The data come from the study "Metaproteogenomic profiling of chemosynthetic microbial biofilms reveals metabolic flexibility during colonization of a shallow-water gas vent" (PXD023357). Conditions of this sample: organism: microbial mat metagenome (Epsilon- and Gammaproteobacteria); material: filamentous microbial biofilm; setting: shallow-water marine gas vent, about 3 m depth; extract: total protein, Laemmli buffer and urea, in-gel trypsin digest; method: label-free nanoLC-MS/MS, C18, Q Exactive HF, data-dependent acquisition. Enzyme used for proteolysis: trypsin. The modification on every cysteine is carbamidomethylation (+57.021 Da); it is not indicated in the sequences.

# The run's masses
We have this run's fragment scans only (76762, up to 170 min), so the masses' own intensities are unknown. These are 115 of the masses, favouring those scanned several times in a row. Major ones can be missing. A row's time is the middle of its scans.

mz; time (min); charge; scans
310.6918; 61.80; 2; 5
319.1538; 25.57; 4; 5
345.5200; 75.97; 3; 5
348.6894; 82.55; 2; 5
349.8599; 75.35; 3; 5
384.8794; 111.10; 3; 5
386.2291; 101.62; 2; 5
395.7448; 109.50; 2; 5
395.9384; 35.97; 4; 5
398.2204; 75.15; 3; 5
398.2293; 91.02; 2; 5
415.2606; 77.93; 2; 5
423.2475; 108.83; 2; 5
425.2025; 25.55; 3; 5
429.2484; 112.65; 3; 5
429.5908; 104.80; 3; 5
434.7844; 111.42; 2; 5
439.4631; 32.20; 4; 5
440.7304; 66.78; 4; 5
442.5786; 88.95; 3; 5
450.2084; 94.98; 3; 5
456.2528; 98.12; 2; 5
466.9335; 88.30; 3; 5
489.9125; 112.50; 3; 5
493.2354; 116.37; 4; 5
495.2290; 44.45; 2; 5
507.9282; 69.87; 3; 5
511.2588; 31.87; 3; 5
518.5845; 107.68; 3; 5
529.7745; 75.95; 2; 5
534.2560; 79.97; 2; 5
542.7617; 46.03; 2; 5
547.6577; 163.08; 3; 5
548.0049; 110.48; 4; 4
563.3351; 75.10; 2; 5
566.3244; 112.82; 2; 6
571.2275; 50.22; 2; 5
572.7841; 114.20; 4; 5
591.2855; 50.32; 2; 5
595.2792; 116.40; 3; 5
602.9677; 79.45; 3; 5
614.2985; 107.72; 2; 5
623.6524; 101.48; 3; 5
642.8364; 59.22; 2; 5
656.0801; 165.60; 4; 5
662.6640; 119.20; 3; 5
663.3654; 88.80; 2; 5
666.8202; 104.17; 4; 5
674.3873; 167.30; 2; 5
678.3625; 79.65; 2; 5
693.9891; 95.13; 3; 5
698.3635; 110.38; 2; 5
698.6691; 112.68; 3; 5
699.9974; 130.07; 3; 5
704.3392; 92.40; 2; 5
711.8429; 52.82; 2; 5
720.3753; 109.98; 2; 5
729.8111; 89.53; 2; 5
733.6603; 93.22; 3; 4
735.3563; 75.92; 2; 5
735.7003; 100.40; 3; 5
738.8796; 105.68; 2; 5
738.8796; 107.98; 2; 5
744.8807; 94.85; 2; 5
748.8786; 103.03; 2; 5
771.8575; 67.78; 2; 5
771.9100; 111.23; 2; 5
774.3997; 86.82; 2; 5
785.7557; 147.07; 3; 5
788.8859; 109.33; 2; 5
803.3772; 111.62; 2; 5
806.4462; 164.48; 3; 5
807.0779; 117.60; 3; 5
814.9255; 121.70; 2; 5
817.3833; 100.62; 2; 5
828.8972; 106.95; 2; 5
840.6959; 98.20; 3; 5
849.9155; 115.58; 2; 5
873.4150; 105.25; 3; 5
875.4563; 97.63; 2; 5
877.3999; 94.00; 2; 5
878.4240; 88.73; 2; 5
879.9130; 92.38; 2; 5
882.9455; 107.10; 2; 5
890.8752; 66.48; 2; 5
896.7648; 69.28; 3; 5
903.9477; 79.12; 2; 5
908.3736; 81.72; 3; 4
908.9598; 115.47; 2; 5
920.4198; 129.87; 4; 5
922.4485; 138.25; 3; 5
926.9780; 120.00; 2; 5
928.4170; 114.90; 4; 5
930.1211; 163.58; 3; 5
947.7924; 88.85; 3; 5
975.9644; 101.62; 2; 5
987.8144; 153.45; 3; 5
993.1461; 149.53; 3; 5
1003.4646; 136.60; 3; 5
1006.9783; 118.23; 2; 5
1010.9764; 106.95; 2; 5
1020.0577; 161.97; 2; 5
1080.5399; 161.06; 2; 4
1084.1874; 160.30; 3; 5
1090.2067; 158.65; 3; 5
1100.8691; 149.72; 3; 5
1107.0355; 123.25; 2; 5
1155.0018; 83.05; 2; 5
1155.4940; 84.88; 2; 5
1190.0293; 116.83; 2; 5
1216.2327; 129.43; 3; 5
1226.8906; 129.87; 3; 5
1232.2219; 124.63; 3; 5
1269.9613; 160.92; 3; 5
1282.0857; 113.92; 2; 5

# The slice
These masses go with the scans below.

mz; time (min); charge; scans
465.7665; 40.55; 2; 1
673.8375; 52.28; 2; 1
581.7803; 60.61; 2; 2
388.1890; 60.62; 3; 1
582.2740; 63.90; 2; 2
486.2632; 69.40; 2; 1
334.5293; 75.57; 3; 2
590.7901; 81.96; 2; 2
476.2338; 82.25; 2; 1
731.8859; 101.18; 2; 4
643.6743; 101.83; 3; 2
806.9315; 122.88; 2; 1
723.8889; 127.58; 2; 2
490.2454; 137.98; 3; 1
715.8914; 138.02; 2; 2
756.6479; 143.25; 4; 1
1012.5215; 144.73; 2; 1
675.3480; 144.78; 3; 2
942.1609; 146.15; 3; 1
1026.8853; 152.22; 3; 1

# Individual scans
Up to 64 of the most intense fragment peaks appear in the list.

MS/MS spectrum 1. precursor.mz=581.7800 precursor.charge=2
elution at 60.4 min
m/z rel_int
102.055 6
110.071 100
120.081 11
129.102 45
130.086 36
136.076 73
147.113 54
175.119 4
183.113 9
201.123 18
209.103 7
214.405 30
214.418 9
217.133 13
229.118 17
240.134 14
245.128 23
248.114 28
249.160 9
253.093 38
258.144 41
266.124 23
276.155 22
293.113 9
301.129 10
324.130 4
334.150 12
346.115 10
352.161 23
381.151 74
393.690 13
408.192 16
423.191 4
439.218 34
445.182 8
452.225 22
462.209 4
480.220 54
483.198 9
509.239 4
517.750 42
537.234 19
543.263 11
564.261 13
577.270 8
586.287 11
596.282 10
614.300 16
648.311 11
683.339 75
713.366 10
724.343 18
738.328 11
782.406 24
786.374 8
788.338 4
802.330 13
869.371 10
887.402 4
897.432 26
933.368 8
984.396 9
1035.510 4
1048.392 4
Assigned peaks: y1 at 147.113, y2 at 276.155, y3 at 439.218, y4 at 586.287, y5 at 683.339, y6 at 782.406, y7 at 897.432, y8^2+ at 517.750, b3 at 266.124, b4 at 381.151, b5 at 480.220, b6 at 577.270, b7 at 724.343, b8 at 887.402, y1-18 at 129.102, y1-17 at 130.086, y2-18 at 258.144, y8-17^2+ at 509.239, b3-18 at 248.114, b5-18 at 462.209, a5 at 452.225, internal AH at 209.103, internal PF-28 at 217.133, internal PF at 245.128, internal HD at 253.093, internal YE at 293.113, internal AHD at 324.130, internal HDV at 352.161, internal PFY at 408.192, internal PFYE at 537.234, Imm-E at 102.055, Imm-H at 110.071, Imm-F at 120.081, Imm-Y at 136.076
Suggested sequence: GAHDVPFYEK (prob. 99%)

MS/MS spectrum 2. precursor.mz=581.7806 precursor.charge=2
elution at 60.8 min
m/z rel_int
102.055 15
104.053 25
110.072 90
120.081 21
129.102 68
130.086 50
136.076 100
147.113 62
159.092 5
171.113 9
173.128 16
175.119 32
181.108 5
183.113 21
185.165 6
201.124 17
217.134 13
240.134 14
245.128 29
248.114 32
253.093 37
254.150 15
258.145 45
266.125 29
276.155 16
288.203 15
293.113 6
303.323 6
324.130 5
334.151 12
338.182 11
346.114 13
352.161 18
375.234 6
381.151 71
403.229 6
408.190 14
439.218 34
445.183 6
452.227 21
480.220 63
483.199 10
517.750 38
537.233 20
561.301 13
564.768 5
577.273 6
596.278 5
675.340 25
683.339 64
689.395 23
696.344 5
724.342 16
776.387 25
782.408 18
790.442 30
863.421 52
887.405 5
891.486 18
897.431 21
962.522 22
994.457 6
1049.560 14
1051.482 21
Same precursor as scan 1 and at about the same time. Recurring here: scan 1's b8, y1, y2, y3, y5, y6, y7 and y8^2+.
Assigned peaks: y1 at 147.113, y2 at 276.155, y3 at 439.218, y5 at 683.339, y6 at 782.408, y7 at 897.431, y8^2+ at 517.750, b3 at 266.125, b4 at 381.151, b5 at 480.220, b6 at 577.273, b7 at 724.342, b8 at 887.405, y1-18 at 129.102, y1-17 at 130.086, y2-18 at 258.145, b3-18 at 248.114, a5 at 452.227, a7 at 696.344, internal PF-28 at 217.134, internal PF at 245.128, internal HD at 253.093, internal YE at 293.113, internal AHD at 324.130, internal HDV at 352.161, internal PFY at 408.190, internal PFYE at 537.233, Imm-E at 102.055, Imm-H at 110.072, Imm-F at 120.081, Imm-Y at 136.076
Suggested sequence: GAHDVPFYEK (prob. 99%)

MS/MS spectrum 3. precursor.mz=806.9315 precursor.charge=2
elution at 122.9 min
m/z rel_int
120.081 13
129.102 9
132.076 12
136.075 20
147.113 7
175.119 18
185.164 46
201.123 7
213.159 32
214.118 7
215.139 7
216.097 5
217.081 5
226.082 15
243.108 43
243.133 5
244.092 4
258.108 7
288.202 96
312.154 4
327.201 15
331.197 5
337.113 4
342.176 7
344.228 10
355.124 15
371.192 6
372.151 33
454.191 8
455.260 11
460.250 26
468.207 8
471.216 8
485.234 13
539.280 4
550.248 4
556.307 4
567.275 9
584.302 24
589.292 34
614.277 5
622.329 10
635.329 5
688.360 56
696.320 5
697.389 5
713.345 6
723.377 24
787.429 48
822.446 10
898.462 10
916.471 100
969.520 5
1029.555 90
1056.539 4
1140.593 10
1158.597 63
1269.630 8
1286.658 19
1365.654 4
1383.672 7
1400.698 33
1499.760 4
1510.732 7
Assigned peaks: y1 at 175.119, y2 at 288.202, y4 at 460.250, y5 at 589.292, y6 at 688.360, y7 at 787.429, y8 at 916.471, y9 at 1029.555, y10 at 1158.597, y11 at 1286.658, y12 at 1400.698, y13 at 1499.760, b2 at 213.159, b3 at 327.201, b4 at 455.260, b5 at 584.302, b6 at 697.389, y8-18 at 898.462, y10-18 at 1140.593, y11-17 at 1269.630, y12-17 at 1383.672, b5-17 at 567.275, a2 at 185.164, a5 at 556.307, internal VN at 214.118, internal EI-28 at 215.139, internal NQ at 243.108, internal EI at 243.133, internal QE at 258.108, internal VNQ at 342.176, internal QEI at 371.192, internal NQE at 372.151, internal VNQE at 471.216, internal NQEI at 485.234
Suggested sequence: IVNQEIEVVEGDIR (prob. 99%)

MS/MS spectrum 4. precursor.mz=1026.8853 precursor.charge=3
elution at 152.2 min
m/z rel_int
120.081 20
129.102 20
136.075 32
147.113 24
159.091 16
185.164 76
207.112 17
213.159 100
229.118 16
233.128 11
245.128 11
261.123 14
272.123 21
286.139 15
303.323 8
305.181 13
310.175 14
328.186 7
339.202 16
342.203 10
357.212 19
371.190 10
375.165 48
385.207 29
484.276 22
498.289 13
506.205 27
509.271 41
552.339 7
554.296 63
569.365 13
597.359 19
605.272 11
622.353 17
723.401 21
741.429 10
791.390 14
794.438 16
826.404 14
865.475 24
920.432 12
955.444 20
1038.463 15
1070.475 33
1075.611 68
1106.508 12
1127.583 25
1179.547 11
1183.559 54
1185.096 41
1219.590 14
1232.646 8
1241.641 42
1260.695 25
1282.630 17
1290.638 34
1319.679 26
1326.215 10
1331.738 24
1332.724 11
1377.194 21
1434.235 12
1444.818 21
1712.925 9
Assigned peaks: y1 at 147.113, y3 at 305.181, y5 at 509.271, y6 at 622.353, y7 at 723.401, y8 at 794.438, y9 at 865.475, y11 at 1075.611, y13 at 1260.695, y14 at 1331.738, y15 at 1444.818, y17 at 1712.925, y23^2+ at 1127.583, y24^2+ at 1185.096, y25^2+ at 1241.641, y27^2+ at 1319.679, y28^2+ at 1377.194, b2 at 213.159, b5 at 498.289, b6 at 597.359, y1-18 at 129.102, a2 at 185.164, a6 at 569.365, internal LD at 229.118, internal DGV at 272.123, internal LDG at 286.139, internal VID at 328.186, internal QPL at 339.202, internal LLD at 342.203, internal LAAT at 357.212, internal LDGV at 385.207, Imm-F at 120.081
Suggested sequence: VLLDGVIDGQLDGAHMLAGQPLAATIGFGTK (prob. 99%)

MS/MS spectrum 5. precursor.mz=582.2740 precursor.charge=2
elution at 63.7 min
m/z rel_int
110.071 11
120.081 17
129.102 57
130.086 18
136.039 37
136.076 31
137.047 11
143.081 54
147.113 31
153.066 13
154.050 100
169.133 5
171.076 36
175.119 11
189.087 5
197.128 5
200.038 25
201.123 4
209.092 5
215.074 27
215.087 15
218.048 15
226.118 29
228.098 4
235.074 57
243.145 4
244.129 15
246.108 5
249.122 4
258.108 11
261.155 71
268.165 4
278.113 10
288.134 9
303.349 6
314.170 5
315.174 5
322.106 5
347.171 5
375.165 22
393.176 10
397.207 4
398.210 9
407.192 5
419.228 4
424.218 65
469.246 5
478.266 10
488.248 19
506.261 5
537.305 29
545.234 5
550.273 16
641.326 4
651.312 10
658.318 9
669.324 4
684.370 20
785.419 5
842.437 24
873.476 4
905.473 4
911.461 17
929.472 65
Assigned peaks: y1 at 147.113, y2 at 261.155, y3 at 424.218, y4 at 537.305, y5 at 684.370, y6 at 785.419, y7 at 842.437, y8 at 929.472, b2 at 235.074, b3 at 322.106, y1-18 at 129.102, y1-17 at 130.086, y2-18 at 243.145, y2-17 at 244.129, y3-17 at 407.192, y8-18 at 911.461, b2-64 at 171.076, b3-64 at 258.108, prec-64^2+ at 550.273, internal SGT-18 at 228.098, internal SGT at 246.108, internal TF at 249.122, internal YN at 278.113, internal SGTF at 393.176, internal GTFL at 419.228, Imm-F at 120.081, Imm-Y at 136.076
Suggested sequence: SM[Oxidation]SGTFLYNK (prob. 99%)

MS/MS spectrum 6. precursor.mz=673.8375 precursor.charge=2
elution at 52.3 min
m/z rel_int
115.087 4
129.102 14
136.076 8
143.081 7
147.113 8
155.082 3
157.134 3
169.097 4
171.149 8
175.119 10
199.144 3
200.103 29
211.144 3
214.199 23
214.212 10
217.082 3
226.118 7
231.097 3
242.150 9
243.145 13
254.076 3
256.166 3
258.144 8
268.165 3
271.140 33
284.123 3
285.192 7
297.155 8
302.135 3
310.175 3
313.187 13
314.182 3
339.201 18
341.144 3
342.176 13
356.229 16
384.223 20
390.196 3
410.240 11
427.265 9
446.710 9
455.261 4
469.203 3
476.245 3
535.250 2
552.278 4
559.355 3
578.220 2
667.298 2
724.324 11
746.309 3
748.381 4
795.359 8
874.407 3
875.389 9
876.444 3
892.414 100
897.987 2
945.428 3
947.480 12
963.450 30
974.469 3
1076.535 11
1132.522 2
Assigned peaks: y1 at 147.113, y2 at 310.175, y4 at 552.278, y5 at 667.298, y6 at 724.324, y7 at 795.359, y8 at 892.414, y8^2+ at 446.710, y9 at 963.450, y10 at 1076.535, b2 at 143.081, b3 at 200.103, b4 at 271.140, b5 at 384.223, b6 at 455.261, y1-18 at 129.102, y4-17 at 535.250, y8-18 at 874.407, y8-17 at 875.389, a2 at 115.087, a4 at 243.145, a5 at 356.229, a6 at 427.265, internal AP at 169.097, internal PAG at 226.118, internal GAL at 242.150, internal ALA at 256.166, internal APAG at 297.155, internal AGAL at 313.187, internal PAGD at 341.144, internal PAGDQ at 469.203, Imm-Y at 136.076
Suggested sequence: AAGALAPAGDQNYK (prob. 99%)

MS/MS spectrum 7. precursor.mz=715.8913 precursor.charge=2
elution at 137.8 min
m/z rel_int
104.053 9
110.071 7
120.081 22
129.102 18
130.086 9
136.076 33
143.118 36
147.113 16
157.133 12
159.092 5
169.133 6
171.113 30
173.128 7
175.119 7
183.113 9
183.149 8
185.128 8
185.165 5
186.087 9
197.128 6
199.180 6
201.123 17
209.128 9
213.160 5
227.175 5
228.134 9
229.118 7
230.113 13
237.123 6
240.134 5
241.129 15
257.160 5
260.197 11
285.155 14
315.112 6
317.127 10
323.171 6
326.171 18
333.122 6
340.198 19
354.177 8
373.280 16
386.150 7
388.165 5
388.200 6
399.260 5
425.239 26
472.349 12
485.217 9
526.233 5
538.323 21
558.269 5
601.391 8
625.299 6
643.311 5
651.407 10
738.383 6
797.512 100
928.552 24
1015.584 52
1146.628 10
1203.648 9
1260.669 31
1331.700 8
Assigned peaks: y1 at 147.113, y2 at 260.197, y3 at 373.280, y4 at 472.349, y5 at 601.391, y7 at 797.512, y7^2+ at 399.260, y8 at 928.552, y9 at 1015.584, y10 at 1146.628, y11 at 1203.648, y12 at 1260.669, y13 at 1331.700, b2 at 171.113, b3 at 228.134, b4 at 285.155, y1-18 at 129.102, y1-17 at 130.086, b6-18 at 485.217, a2 at 143.118, a4 at 257.160, internal PV-28 at 169.133, internal VI-28 at 185.165, internal AGG at 186.087, internal PV at 197.128, internal IL-28 at 199.180, internal VE-28 at 201.123, internal VI at 213.160, internal IL at 227.175, internal VE at 229.118, internal AGGM at 317.127, internal PVE at 326.171, internal GGMS at 333.122, internal PVEV at 425.239, internal PVEVI at 538.323, internal PVEVIL at 651.407, Imm-M at 104.053
Suggested sequence: VAGGMSMPVEVILK (prob. 99%)

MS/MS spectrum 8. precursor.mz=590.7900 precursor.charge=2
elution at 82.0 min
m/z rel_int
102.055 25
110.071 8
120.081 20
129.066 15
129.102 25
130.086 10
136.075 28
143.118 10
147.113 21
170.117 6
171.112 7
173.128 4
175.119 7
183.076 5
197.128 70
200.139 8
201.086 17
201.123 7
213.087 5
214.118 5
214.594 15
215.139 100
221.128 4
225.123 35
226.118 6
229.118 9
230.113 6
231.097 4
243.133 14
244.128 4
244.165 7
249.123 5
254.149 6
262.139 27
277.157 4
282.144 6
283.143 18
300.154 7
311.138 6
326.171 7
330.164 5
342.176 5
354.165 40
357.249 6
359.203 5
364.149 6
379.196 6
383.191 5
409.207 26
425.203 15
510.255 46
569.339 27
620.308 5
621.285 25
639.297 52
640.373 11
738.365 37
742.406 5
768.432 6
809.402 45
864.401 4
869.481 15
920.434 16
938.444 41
Assigned peaks: y1 at 147.113, y2 at 262.139, y3 at 409.207, y4 at 510.255, y5 at 639.297, y6 at 738.365, y7 at 809.402, y8 at 938.444, b2 at 243.133, y1-18 at 129.102, y1-17 at 130.086, y2-18 at 244.128, y5-18 at 621.285, y8-18 at 920.434, b2-18 at 225.123, b3-18 at 354.165, b4-18 at 425.203, a1 at 102.055, a2 at 215.139, internal AV-28 at 143.118, internal AV at 171.112, internal EA-18 at 183.076, internal EA at 201.086, internal VE-28 at 201.123, internal ET-18 at 213.087, internal TF-28 at 221.128, internal VE at 229.118, internal ET at 231.097, internal TF at 249.123, internal EAV-18 at 282.144, internal EAV at 300.154, internal VET at 330.164, internal TFD at 364.149, Imm-F at 120.081
Suggested sequence: EIEAVETFDK (prob. 99%)

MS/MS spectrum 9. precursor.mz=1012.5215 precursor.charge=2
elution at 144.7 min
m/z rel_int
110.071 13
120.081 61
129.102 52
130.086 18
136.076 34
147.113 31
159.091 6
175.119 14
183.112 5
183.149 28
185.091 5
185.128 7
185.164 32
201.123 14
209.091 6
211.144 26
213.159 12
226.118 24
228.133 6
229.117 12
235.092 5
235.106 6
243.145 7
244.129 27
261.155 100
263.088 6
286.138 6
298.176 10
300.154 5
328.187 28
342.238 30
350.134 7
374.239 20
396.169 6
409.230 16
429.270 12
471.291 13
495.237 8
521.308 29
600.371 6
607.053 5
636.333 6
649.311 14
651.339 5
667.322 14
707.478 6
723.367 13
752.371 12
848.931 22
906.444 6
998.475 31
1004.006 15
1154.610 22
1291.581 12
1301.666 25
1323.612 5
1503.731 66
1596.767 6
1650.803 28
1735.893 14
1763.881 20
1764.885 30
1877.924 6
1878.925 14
Assigned peaks: y1 at 147.113, y2 at 261.155, y3 at 374.239, y4 at 521.308, y5 at 636.333, y6 at 723.367, y14^2+ at 848.931, y15^2+ at 906.444, b2 at 213.159, b3 at 328.187, b10 at 1154.610, b11 at 1301.666, b11^2+ at 651.339, b13 at 1503.731, b13^2+ at 752.371, b14 at 1650.803, b15 at 1763.881, b16 at 1877.924, y1-18 at 129.102, y1-17 at 130.086, y2-18 at 243.145, y2-17 at 244.129, a2 at 185.164, a15 at 1735.893, prec-17^2+ at 1004.006, internal LA at 185.128, internal ID-28 at 201.123, internal IN at 228.133, internal ID at 229.117, internal FS at 235.106, internal DLA at 300.154, internal FSD at 350.134, Imm-F at 120.081, b15 M+1 at 1764.885
Suggested sequence: VIDLAEDRELFSDFINK (prob. 99%)

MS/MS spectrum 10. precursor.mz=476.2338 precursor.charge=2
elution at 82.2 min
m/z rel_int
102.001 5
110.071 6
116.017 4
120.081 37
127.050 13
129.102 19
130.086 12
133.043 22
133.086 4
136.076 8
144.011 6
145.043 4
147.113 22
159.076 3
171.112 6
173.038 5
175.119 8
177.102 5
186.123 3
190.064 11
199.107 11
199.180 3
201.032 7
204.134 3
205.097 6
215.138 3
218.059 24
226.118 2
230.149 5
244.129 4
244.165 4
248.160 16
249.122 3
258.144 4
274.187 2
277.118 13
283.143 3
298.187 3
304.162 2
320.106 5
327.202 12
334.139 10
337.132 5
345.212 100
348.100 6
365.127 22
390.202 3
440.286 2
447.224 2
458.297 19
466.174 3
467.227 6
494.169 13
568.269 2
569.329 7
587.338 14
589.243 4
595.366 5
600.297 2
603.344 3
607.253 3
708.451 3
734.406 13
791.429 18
Assigned peaks: y1 at 147.113, y2 at 248.160, y3 at 345.212, y4 at 458.297, y5 at 587.338, y6 at 734.406, y7 at 791.429, b2 at 218.059, b3 at 365.127, b4 at 494.169, b5 at 607.253, y1-18 at 129.102, y1-17 at 130.086, y2-18 at 230.149, y3-18 at 327.202, y4-18 at 440.286, y5-18 at 569.329, b5-18 at 589.243, a1 at 133.043, a2 at 190.064, a3 at 337.132, a4 at 466.174, prec-18^2+ at 467.227, internal PT-28 at 171.112, internal GF-28 at 177.102, internal PT at 199.107, internal GF at 205.097, internal FE-28 at 249.122, internal FE at 277.118, internal GFE at 334.139, internal FEI at 390.202, internal GFEI at 447.224, Imm-F at 120.081
Suggested sequence: CGFEIPTK (prob. 99%)

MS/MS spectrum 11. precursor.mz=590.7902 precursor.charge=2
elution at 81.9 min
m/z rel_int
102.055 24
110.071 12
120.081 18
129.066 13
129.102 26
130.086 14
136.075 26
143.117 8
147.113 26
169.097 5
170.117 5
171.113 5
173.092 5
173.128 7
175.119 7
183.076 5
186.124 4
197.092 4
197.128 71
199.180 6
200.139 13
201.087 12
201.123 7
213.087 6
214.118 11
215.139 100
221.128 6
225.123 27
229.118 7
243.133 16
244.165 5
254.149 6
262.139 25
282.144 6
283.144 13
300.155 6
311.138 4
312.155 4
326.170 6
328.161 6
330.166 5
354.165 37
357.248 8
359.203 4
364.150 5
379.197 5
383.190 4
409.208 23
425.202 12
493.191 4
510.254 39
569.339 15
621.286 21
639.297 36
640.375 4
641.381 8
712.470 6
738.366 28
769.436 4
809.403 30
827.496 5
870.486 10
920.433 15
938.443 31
Same precursor as scan 8 and at about the same time. Recurring here: scan 8's y1, y2, y3, y4, y5, y6, y7 and y8.
Assigned peaks: y1 at 147.113, y2 at 262.139, y3 at 409.208, y4 at 510.254, y5 at 639.297, y6 at 738.366, y7 at 809.403, y8 at 938.443, b2 at 243.133, y1-18 at 129.102, y1-17 at 130.086, y5-18 at 621.286, y8-18 at 920.433, b2-18 at 225.123, b3-18 at 354.165, b4-18 at 425.202, a1 at 102.055, a2 at 215.139, internal AV-28 at 143.117, internal AV at 171.113, internal EA-28 at 173.092, internal EA-18 at 183.076, internal EA at 201.087, internal VE-28 at 201.123, internal VE at 229.118, internal EAV-18 at 282.144, internal EAV at 300.155, internal VET-18 at 312.155, internal VET at 330.166, internal TFD at 364.150, internal ETFD at 493.191, Imm-F at 120.081
Suggested sequence: EIEAVETFDK (prob. 99%)

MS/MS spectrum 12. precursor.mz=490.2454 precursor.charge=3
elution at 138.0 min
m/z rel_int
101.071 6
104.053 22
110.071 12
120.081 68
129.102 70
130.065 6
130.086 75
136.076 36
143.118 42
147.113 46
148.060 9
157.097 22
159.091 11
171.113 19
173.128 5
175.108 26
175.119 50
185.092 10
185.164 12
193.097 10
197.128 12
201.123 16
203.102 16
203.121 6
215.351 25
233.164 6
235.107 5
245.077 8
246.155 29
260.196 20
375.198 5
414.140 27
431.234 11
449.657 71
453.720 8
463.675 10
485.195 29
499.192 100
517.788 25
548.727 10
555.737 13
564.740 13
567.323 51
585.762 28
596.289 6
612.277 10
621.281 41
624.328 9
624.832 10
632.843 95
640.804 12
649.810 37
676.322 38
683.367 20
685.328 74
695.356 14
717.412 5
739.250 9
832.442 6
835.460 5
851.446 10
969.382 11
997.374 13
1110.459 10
Assigned peaks: y1 at 147.113, y2 at 260.196, y7 at 835.460, y12^2+ at 649.810, y13^2+ at 685.328, b2 at 171.113, b10 at 997.374, y1-18 at 129.102, y1-17 at 130.086, y12-18^2+ at 640.804, y13-18^2+ at 676.322, a2 at 143.118, a10 at 969.382, Imm-M at 104.053
Suggested sequence: VAGGMSMPVEVILK, carrying a calcium ion in place of two protons (+37.947 Da) at an undetermined site (prob. 40%)

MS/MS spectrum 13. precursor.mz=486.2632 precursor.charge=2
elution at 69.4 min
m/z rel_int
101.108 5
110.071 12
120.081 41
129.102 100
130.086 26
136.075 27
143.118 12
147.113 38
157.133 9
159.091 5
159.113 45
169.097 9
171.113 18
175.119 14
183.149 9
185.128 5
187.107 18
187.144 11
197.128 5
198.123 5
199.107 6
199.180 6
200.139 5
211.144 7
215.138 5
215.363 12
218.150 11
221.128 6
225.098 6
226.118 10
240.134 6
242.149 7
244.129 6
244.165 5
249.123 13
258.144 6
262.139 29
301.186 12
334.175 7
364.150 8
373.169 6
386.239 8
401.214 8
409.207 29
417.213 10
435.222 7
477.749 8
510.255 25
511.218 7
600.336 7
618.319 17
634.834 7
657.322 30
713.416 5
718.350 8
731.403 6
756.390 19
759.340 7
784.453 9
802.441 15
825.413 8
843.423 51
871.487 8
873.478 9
Assigned peaks: y1 at 147.113, y2 at 262.139, y3 at 409.207, y4 at 510.255, y5 at 657.322, y6 at 756.390, y7 at 843.423, b7 at 825.413, y1-18 at 129.102, y1-17 at 130.086, y2-18 at 244.129, b2-18 at 198.123, b2-17 at 199.107, a1 at 101.108, prec-17^2+ at 477.749, internal SVF at 334.175, internal TFD at 364.150, internal SVFT at 435.222, internal FTFD at 511.218, Imm-F at 120.081
Suggested sequence: KSVFTFDK (prob. 99%)

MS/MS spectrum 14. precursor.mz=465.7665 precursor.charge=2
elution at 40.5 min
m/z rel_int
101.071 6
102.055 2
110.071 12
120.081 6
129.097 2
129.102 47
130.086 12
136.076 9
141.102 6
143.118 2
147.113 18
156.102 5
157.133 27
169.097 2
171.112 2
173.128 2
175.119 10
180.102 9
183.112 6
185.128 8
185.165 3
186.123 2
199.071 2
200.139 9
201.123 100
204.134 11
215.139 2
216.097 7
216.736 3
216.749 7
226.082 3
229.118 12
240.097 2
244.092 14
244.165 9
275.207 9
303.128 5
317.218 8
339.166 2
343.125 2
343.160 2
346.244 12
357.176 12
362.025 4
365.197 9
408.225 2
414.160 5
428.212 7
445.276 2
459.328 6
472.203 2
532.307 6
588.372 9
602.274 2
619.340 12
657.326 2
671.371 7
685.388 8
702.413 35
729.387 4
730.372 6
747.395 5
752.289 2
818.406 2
Assigned peaks: y1 at 147.113, y2 at 275.207, y3 at 346.244, y4 at 459.328, y5 at 588.372, y6 at 702.413, b2 at 229.118, b3 at 343.160, b4 at 472.203, y1-18 at 129.102, y1-17 at 130.086, y6-17 at 685.388, a2 at 201.123, internal INE-18 at 339.166, internal INE at 357.176, internal NEIA at 428.212, Imm-E at 102.055
Suggested sequence: DINEIAKK (prob. 90%)

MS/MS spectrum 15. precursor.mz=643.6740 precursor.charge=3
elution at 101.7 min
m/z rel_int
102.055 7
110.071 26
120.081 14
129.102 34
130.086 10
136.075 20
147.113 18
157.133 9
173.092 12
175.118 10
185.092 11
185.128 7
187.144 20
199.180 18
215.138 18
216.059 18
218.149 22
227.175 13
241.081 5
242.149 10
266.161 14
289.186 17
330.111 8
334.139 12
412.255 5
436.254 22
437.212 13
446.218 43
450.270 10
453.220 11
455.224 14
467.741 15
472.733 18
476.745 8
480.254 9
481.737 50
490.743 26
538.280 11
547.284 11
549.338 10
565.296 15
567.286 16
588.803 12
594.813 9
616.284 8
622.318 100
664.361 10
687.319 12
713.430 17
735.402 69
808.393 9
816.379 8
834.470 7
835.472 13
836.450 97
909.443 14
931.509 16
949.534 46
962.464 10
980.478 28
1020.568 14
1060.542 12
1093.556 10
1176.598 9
Assigned peaks: y1 at 147.113, y2 at 218.149, y3 at 289.186, y4 at 436.254, y5 at 565.296, y6 at 622.318, y7 at 735.402, y8 at 836.450, y9 at 949.534, y10 at 1020.568, b2 at 266.161, b4 at 480.254, b5 at 567.286, b8 at 808.393, b9 at 909.443, b9^2+ at 455.224, b10 at 980.478, b10^2+ at 490.743, b11 at 1093.556, b11^2+ at 547.284, y1-18 at 129.102, y1-17 at 130.086, b9-18^2+ at 446.218, b10-18 at 962.464, b10-18^2+ at 481.737, b11-18^2+ at 538.280, b12-18 at 1176.598, b12-18^2+ at 588.803, internal AL-28 at 157.133, internal TA at 173.092, internal SP at 185.092, internal AL at 185.128, internal LT-28 at 187.144, internal LT at 215.138, internal GEF at 334.139, Imm-E at 102.055, Imm-H at 110.071, Imm-F at 120.081
Suggested sequence: HKVDSPSGTALTLGEFAAK (prob. 99%)

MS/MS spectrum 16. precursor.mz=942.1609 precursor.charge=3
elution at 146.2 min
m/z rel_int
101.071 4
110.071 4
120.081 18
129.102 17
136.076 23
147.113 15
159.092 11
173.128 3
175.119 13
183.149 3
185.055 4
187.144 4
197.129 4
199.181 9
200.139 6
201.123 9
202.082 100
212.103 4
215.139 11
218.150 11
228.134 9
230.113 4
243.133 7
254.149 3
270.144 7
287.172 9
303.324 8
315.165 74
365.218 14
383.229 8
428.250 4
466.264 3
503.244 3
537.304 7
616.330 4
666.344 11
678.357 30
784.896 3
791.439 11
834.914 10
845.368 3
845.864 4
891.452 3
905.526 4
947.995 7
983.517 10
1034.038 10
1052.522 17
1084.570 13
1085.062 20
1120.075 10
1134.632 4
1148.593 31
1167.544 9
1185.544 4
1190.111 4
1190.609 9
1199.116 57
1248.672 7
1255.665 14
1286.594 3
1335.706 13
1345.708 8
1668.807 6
Assigned peaks: y1 at 175.119, y15 at 1668.807, y15^2+ at 834.914, y16^2+ at 891.452, y17^2+ at 947.995, y18^2+ at 983.517, y19^2+ at 1034.038, y20^2+ at 1084.570, y21^2+ at 1120.075, y22^2+ at 1148.593, y23^2+ at 1199.116, y24^2+ at 1255.665, b2 at 202.082, b3 at 315.165, b4 at 428.250, y23-18^2+ at 1190.111, y23-17^2+ at 1190.609, b2-17 at 185.055, a3 at 287.172, internal IT-28 at 187.144, internal IT-18 at 197.129, internal NL-28 at 200.139, internal TGA-18 at 212.103, internal IT at 215.139, internal NL at 228.134, internal TGA at 230.113, Imm-F at 120.081, y20^2+ M+1 at 1085.062
Suggested sequence: SNLITGATTALITPFKN[Deamidated]GTLDEATFAR (prob. 70%)

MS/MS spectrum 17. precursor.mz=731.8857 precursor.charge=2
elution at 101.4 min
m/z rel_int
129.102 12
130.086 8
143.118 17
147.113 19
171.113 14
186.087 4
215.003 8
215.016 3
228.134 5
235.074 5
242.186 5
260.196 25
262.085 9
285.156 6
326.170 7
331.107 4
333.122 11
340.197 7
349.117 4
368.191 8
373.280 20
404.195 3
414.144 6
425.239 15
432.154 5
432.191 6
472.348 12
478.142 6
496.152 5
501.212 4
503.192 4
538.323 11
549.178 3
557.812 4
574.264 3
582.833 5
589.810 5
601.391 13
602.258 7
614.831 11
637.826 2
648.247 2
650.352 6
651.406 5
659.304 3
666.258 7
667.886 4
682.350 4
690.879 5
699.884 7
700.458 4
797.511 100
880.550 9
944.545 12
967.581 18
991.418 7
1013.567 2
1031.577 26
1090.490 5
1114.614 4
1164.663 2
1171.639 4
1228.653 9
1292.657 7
Relative to scan 7, the neutral mass is about 31.99 Da heavier. Shared peaks include that scan's b3, b4, y1, y2, y3, y4, y5 and y7. Moved by the same mass: scan 7's y12 to 1292.657.
Assigned peaks: y1 at 147.113, y2 at 260.196, y3 at 373.280, y4 at 472.348, y5 at 601.391, y6 at 700.458, y7 at 797.511, y8 at 944.545, y9 at 1031.577, y10^2+ at 589.810, y12 at 1292.657, y13^2+ at 682.350, b2 at 171.113, b3 at 228.134, b4 at 285.156, b5 at 432.191, b7 at 666.258, b10 at 991.418, b11 at 1090.490, y1-18 at 129.102, y1-17 at 130.086, y2-18 at 242.186, y8-64 at 880.550, y9-64 at 967.581, y9-18 at 1013.567, y10-64 at 1114.614, y10-64^2+ at 557.812, y11-64 at 1171.639, y12-64 at 1228.653, y12-18^2+ at 637.826, y13-64^2+ at 650.352, b5-64 at 368.191, b6-18 at 501.212, b7-64 at 602.258, b7-18 at 648.247, a2 at 143.118, a5 at 404.195, prec-64^2+ at 699.884, internal AGG at 186.087, internal M[Oxidation]S at 235.074, internal GGM[Oxidation] at 262.085, internal PVE at 326.170, internal AGGM[Oxidation] at 333.122, internal GGM[Oxidation]S at 349.117, internal PVEV at 425.239, internal PVEVI at 538.323, internal PVEVIL at 651.406
Suggested sequence: VAGGM[Oxidation]SM[Oxidation]PVEVILK (prob. 99%)

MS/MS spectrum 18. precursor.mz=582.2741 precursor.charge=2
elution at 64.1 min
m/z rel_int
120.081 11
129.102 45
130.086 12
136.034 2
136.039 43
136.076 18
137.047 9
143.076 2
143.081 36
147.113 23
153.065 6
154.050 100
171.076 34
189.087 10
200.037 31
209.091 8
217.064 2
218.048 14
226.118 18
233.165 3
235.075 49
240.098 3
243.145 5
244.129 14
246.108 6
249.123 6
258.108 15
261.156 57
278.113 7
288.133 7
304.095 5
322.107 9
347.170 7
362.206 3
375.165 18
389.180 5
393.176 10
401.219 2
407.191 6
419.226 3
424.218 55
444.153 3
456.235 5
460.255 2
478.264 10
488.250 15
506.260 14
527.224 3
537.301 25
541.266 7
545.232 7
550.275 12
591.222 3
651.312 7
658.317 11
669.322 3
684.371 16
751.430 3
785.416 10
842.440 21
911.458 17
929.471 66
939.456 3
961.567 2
The same precursor as scan 5 and at about the same time. Recurring here: scan 5's y1, y2, y3, y4, y5, y6, y7 and y8.
Assigned peaks: y1 at 147.113, y2 at 261.156, y3 at 424.218, y4 at 537.301, y5 at 684.371, y6 at 785.416, y7 at 842.440, y8 at 929.471, b2 at 235.075, b3 at 322.107, y1-18 at 129.102, y1-17 at 130.086, y2-18 at 243.145, y2-17 at 244.129, y3-17 at 407.191, y8-18 at 911.458, y8-18^2+ at 456.235, b2-64 at 171.076, b2-18 at 217.064, b3-64 at 258.108, b3-18 at 304.095, prec-64^2+ at 550.275, internal SGT at 246.108, internal TF at 249.123, internal YN at 278.113, internal TFL at 362.206, internal SGTF at 393.176, internal GTFL at 419.226, Imm-F at 120.081, Imm-Y at 136.076
Suggested sequence: SM[Oxidation]SGTFLYNK (prob. 99%)

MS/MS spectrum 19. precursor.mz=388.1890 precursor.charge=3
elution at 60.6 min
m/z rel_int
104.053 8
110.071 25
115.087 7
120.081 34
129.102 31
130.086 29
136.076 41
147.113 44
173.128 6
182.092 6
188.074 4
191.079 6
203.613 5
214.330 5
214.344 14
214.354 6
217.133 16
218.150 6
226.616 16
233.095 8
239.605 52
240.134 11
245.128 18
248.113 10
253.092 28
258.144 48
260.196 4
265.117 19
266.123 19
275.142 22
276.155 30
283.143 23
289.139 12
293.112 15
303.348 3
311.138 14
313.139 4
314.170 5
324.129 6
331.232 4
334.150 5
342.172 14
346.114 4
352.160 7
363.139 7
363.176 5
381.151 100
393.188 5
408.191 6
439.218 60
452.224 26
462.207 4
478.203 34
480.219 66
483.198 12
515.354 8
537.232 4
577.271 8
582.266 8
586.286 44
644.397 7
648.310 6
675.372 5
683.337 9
Same neutral mass as scan 1, in a different charge state and at about the same time. Shared peaks include scan 1's b4, b5, b6, y1, y2, y3, y4 and y5.
Assigned peaks: y1 at 147.113, y2 at 276.155, y3 at 439.218, y4 at 586.286, y5 at 683.337, y5^2+ at 342.172, b3 at 266.123, b4 at 381.151, b4^2+ at 191.079, b5 at 480.219, b6 at 577.271, b6^2+ at 289.139, y1-18 at 129.102, y1-17 at 130.086, y2-18 at 258.144, b3-18 at 248.113, b4-18 at 363.139, b5-18 at 462.207, a5 at 452.224, internal PF-28 at 217.133, internal PF at 245.128, internal HD at 253.092, internal YE-28 at 265.117, internal FY-28 at 283.143, internal YE at 293.112, internal FY at 311.138, internal AHD at 324.129, internal HDV at 352.160, internal PFY at 408.191, internal PFYE at 537.232, Imm-H at 110.071, Imm-F at 120.081, Imm-Y at 136.076
Suggested sequence: GAHDVPFYEK (prob. 99%)

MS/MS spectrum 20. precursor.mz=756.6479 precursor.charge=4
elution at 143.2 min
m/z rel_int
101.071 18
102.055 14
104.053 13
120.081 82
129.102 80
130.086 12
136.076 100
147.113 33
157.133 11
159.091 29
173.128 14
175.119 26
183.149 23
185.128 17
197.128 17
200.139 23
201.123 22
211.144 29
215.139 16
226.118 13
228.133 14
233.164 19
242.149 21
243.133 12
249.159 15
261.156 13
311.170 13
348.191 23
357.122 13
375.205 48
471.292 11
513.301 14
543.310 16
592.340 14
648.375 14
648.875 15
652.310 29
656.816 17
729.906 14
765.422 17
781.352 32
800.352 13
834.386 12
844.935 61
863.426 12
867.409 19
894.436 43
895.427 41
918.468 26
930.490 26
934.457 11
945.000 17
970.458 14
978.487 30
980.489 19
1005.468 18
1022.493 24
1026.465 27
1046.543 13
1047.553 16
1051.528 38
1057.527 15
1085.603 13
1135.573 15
Assigned peaks: nothing assigned
Suggested sequence: unidentified

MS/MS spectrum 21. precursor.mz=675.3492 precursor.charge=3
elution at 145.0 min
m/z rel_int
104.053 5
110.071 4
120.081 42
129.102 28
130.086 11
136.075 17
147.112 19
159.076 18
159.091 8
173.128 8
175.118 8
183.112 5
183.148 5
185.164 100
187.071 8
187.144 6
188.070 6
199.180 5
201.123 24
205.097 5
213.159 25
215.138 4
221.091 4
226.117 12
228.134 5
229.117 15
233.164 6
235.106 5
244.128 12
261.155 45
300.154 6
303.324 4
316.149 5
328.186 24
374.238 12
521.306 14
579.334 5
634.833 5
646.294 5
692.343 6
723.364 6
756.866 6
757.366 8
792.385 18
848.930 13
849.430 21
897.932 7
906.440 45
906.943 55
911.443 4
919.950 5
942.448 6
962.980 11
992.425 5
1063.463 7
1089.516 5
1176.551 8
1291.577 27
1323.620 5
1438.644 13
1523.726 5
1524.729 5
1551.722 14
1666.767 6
The same neutral mass as scan 9, at another charge and at about the same time. Shared peaks include scan 9's b3, y1, y2, y3, y4, y6, y14^2+ and y15^2+.
Assigned peaks: y1 at 147.112, y2 at 261.155, y3 at 374.238, y4 at 521.306, y6 at 723.364, y10^2+ at 634.833, y11^2+ at 692.343, y12^2+ at 756.866, y13^2+ at 792.385, y14^2+ at 848.930, y15^2+ at 906.440, y16^2+ at 962.980, b2 at 213.159, b3 at 328.186, y1-18 at 129.102, y1-17 at 130.086, y2-17 at 244.128, y15-17^2+ at 897.932, a2 at 185.164, internal ID-28 at 201.123, internal IN at 228.134, internal ID at 229.117, internal FS at 235.106, internal DLA at 300.154, Imm-F at 120.081, y12^2+ M+1 at 757.366, y14^2+ M+1 at 849.430, y15^2+ M+1 at 906.943
Suggested sequence: VIDLAEDRELFSDFINK (prob. 99%)

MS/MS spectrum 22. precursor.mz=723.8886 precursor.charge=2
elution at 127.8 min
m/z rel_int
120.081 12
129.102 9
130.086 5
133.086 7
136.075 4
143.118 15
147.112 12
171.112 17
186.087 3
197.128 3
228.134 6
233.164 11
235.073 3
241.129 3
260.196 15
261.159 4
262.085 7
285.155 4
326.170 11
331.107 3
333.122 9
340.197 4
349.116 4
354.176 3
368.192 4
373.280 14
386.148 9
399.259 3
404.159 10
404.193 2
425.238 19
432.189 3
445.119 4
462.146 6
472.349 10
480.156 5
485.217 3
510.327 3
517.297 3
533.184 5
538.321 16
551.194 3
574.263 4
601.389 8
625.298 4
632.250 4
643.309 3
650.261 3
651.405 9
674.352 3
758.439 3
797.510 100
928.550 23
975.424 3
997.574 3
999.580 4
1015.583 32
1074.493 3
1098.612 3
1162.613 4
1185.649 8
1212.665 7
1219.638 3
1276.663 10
Compared with scan 17, this peptide measures about 15.99 Da lighter. The peaks in common include that scan's b4, b5, y1, y2, y3, y4, y5 and y7. Moved by the same mass: scan 17's b7 to 650.261, b10 to 975.424, b11 to 1074.493, y8 to 928.550, y9 to 1015.583.
Assigned peaks: y1 at 147.112, y2 at 260.196, y3 at 373.280, y4 at 472.349, y5 at 601.389, y7 at 797.510, y7^2+ at 399.259, y8 at 928.550, y9 at 1015.583, y10 at 1162.613, y11 at 1219.638, y12 at 1276.663, y13^2+ at 674.352, b2 at 171.112, b3 at 228.134, b4 at 285.155, b5 at 432.189, b7 at 650.261, b10 at 975.424, b11 at 1074.493, y1-18 at 129.102, y1-17 at 130.086, y9-18 at 997.574, y10-64 at 1098.612, y12-64 at 1212.665, b5-64 at 368.192, b7-18 at 632.250, a2 at 143.118, a5 at 404.193, internal AGG at 186.087, internal PV at 197.128, internal M[Oxidation]S at 235.073, internal GGM[Oxidation] at 262.085, internal PVE at 326.170, internal AGGM[Oxidation] at 333.122, internal GGM[Oxidation]S at 349.116, internal PVEV at 425.238, internal PVEVI at 538.321, internal PVEVIL at 651.405
Suggested sequence: VAGGM[Oxidation]SMPVEVILK (prob. 99%)

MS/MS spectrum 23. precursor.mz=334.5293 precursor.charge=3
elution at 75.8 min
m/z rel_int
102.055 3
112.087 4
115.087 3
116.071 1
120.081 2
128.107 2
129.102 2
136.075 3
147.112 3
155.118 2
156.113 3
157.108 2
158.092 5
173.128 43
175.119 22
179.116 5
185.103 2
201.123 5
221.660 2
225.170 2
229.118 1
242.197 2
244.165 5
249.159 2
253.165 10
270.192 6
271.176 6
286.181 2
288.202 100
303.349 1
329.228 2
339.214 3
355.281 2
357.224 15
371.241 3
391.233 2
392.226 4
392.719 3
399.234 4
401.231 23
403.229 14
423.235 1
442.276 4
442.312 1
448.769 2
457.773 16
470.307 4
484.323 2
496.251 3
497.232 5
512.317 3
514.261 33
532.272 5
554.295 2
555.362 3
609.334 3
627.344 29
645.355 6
Assigned peaks: y1 at 175.119, y2 at 288.202, y3 at 403.229, y4 at 532.272, y5 at 645.355, y6^2+ at 401.231, y7^2+ at 457.773, b2 at 201.123, b3 at 357.224, b3^2+ at 179.116, b4 at 470.307, y1-18 at 157.108, y1-17 at 158.092, y2-18 at 270.192, y2-17 at 271.176, y4-18 at 514.261, y5-18 at 627.344, y6-18^2+ at 392.226, y6-17^2+ at 392.719, y7-18^2+ at 448.769, b3-18 at 339.214, a2 at 173.128, a3 at 329.228, a4 at 442.312, internal DL at 229.118, internal RLE at 399.234, internal LRLE at 512.317, Imm-E at 102.055, Imm-R-17 at 112.087
Suggested sequence: SLRLEDLR (prob. 99%)

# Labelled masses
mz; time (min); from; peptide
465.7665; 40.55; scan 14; DINEIAKK
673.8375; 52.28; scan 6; AAGALAPAGDQNYK
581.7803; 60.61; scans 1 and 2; GAHDVPFYEK
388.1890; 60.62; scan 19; GAHDVPFYEK
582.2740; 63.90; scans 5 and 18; SM[Oxidation]SGTFLYNK
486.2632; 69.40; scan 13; KSVFTFDK
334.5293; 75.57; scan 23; SLRLEDLR
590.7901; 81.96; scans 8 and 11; EIEAVETFDK
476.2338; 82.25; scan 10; CGFEIPTK
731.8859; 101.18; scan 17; VAGGM[Oxidation]SM[Oxidation]PVEVILK
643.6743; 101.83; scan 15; HKVDSPSGTALTLGEFAAK
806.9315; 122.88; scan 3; IVNQEIEVVEGDIR
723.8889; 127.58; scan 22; VAGGM[Oxidation]SMPVEVILK
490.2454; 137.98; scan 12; VAGGMSMPVEVILK, carrying a calcium ion in place of two protons (+37.947 Da) at an undetermined site (only a guess)
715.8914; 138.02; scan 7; VAGGMSMPVEVILK
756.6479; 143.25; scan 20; not assigned
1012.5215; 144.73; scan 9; VIDLAEDRELFSDFINK
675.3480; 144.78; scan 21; VIDLAEDRELFSDFINK
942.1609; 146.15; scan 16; SNLITGATTALITPFKN[Deamidated]GTLDEATFAR (uncertain)
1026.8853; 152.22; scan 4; VLLDGVIDGQLDGAHMLAGQPLAATIGFGTK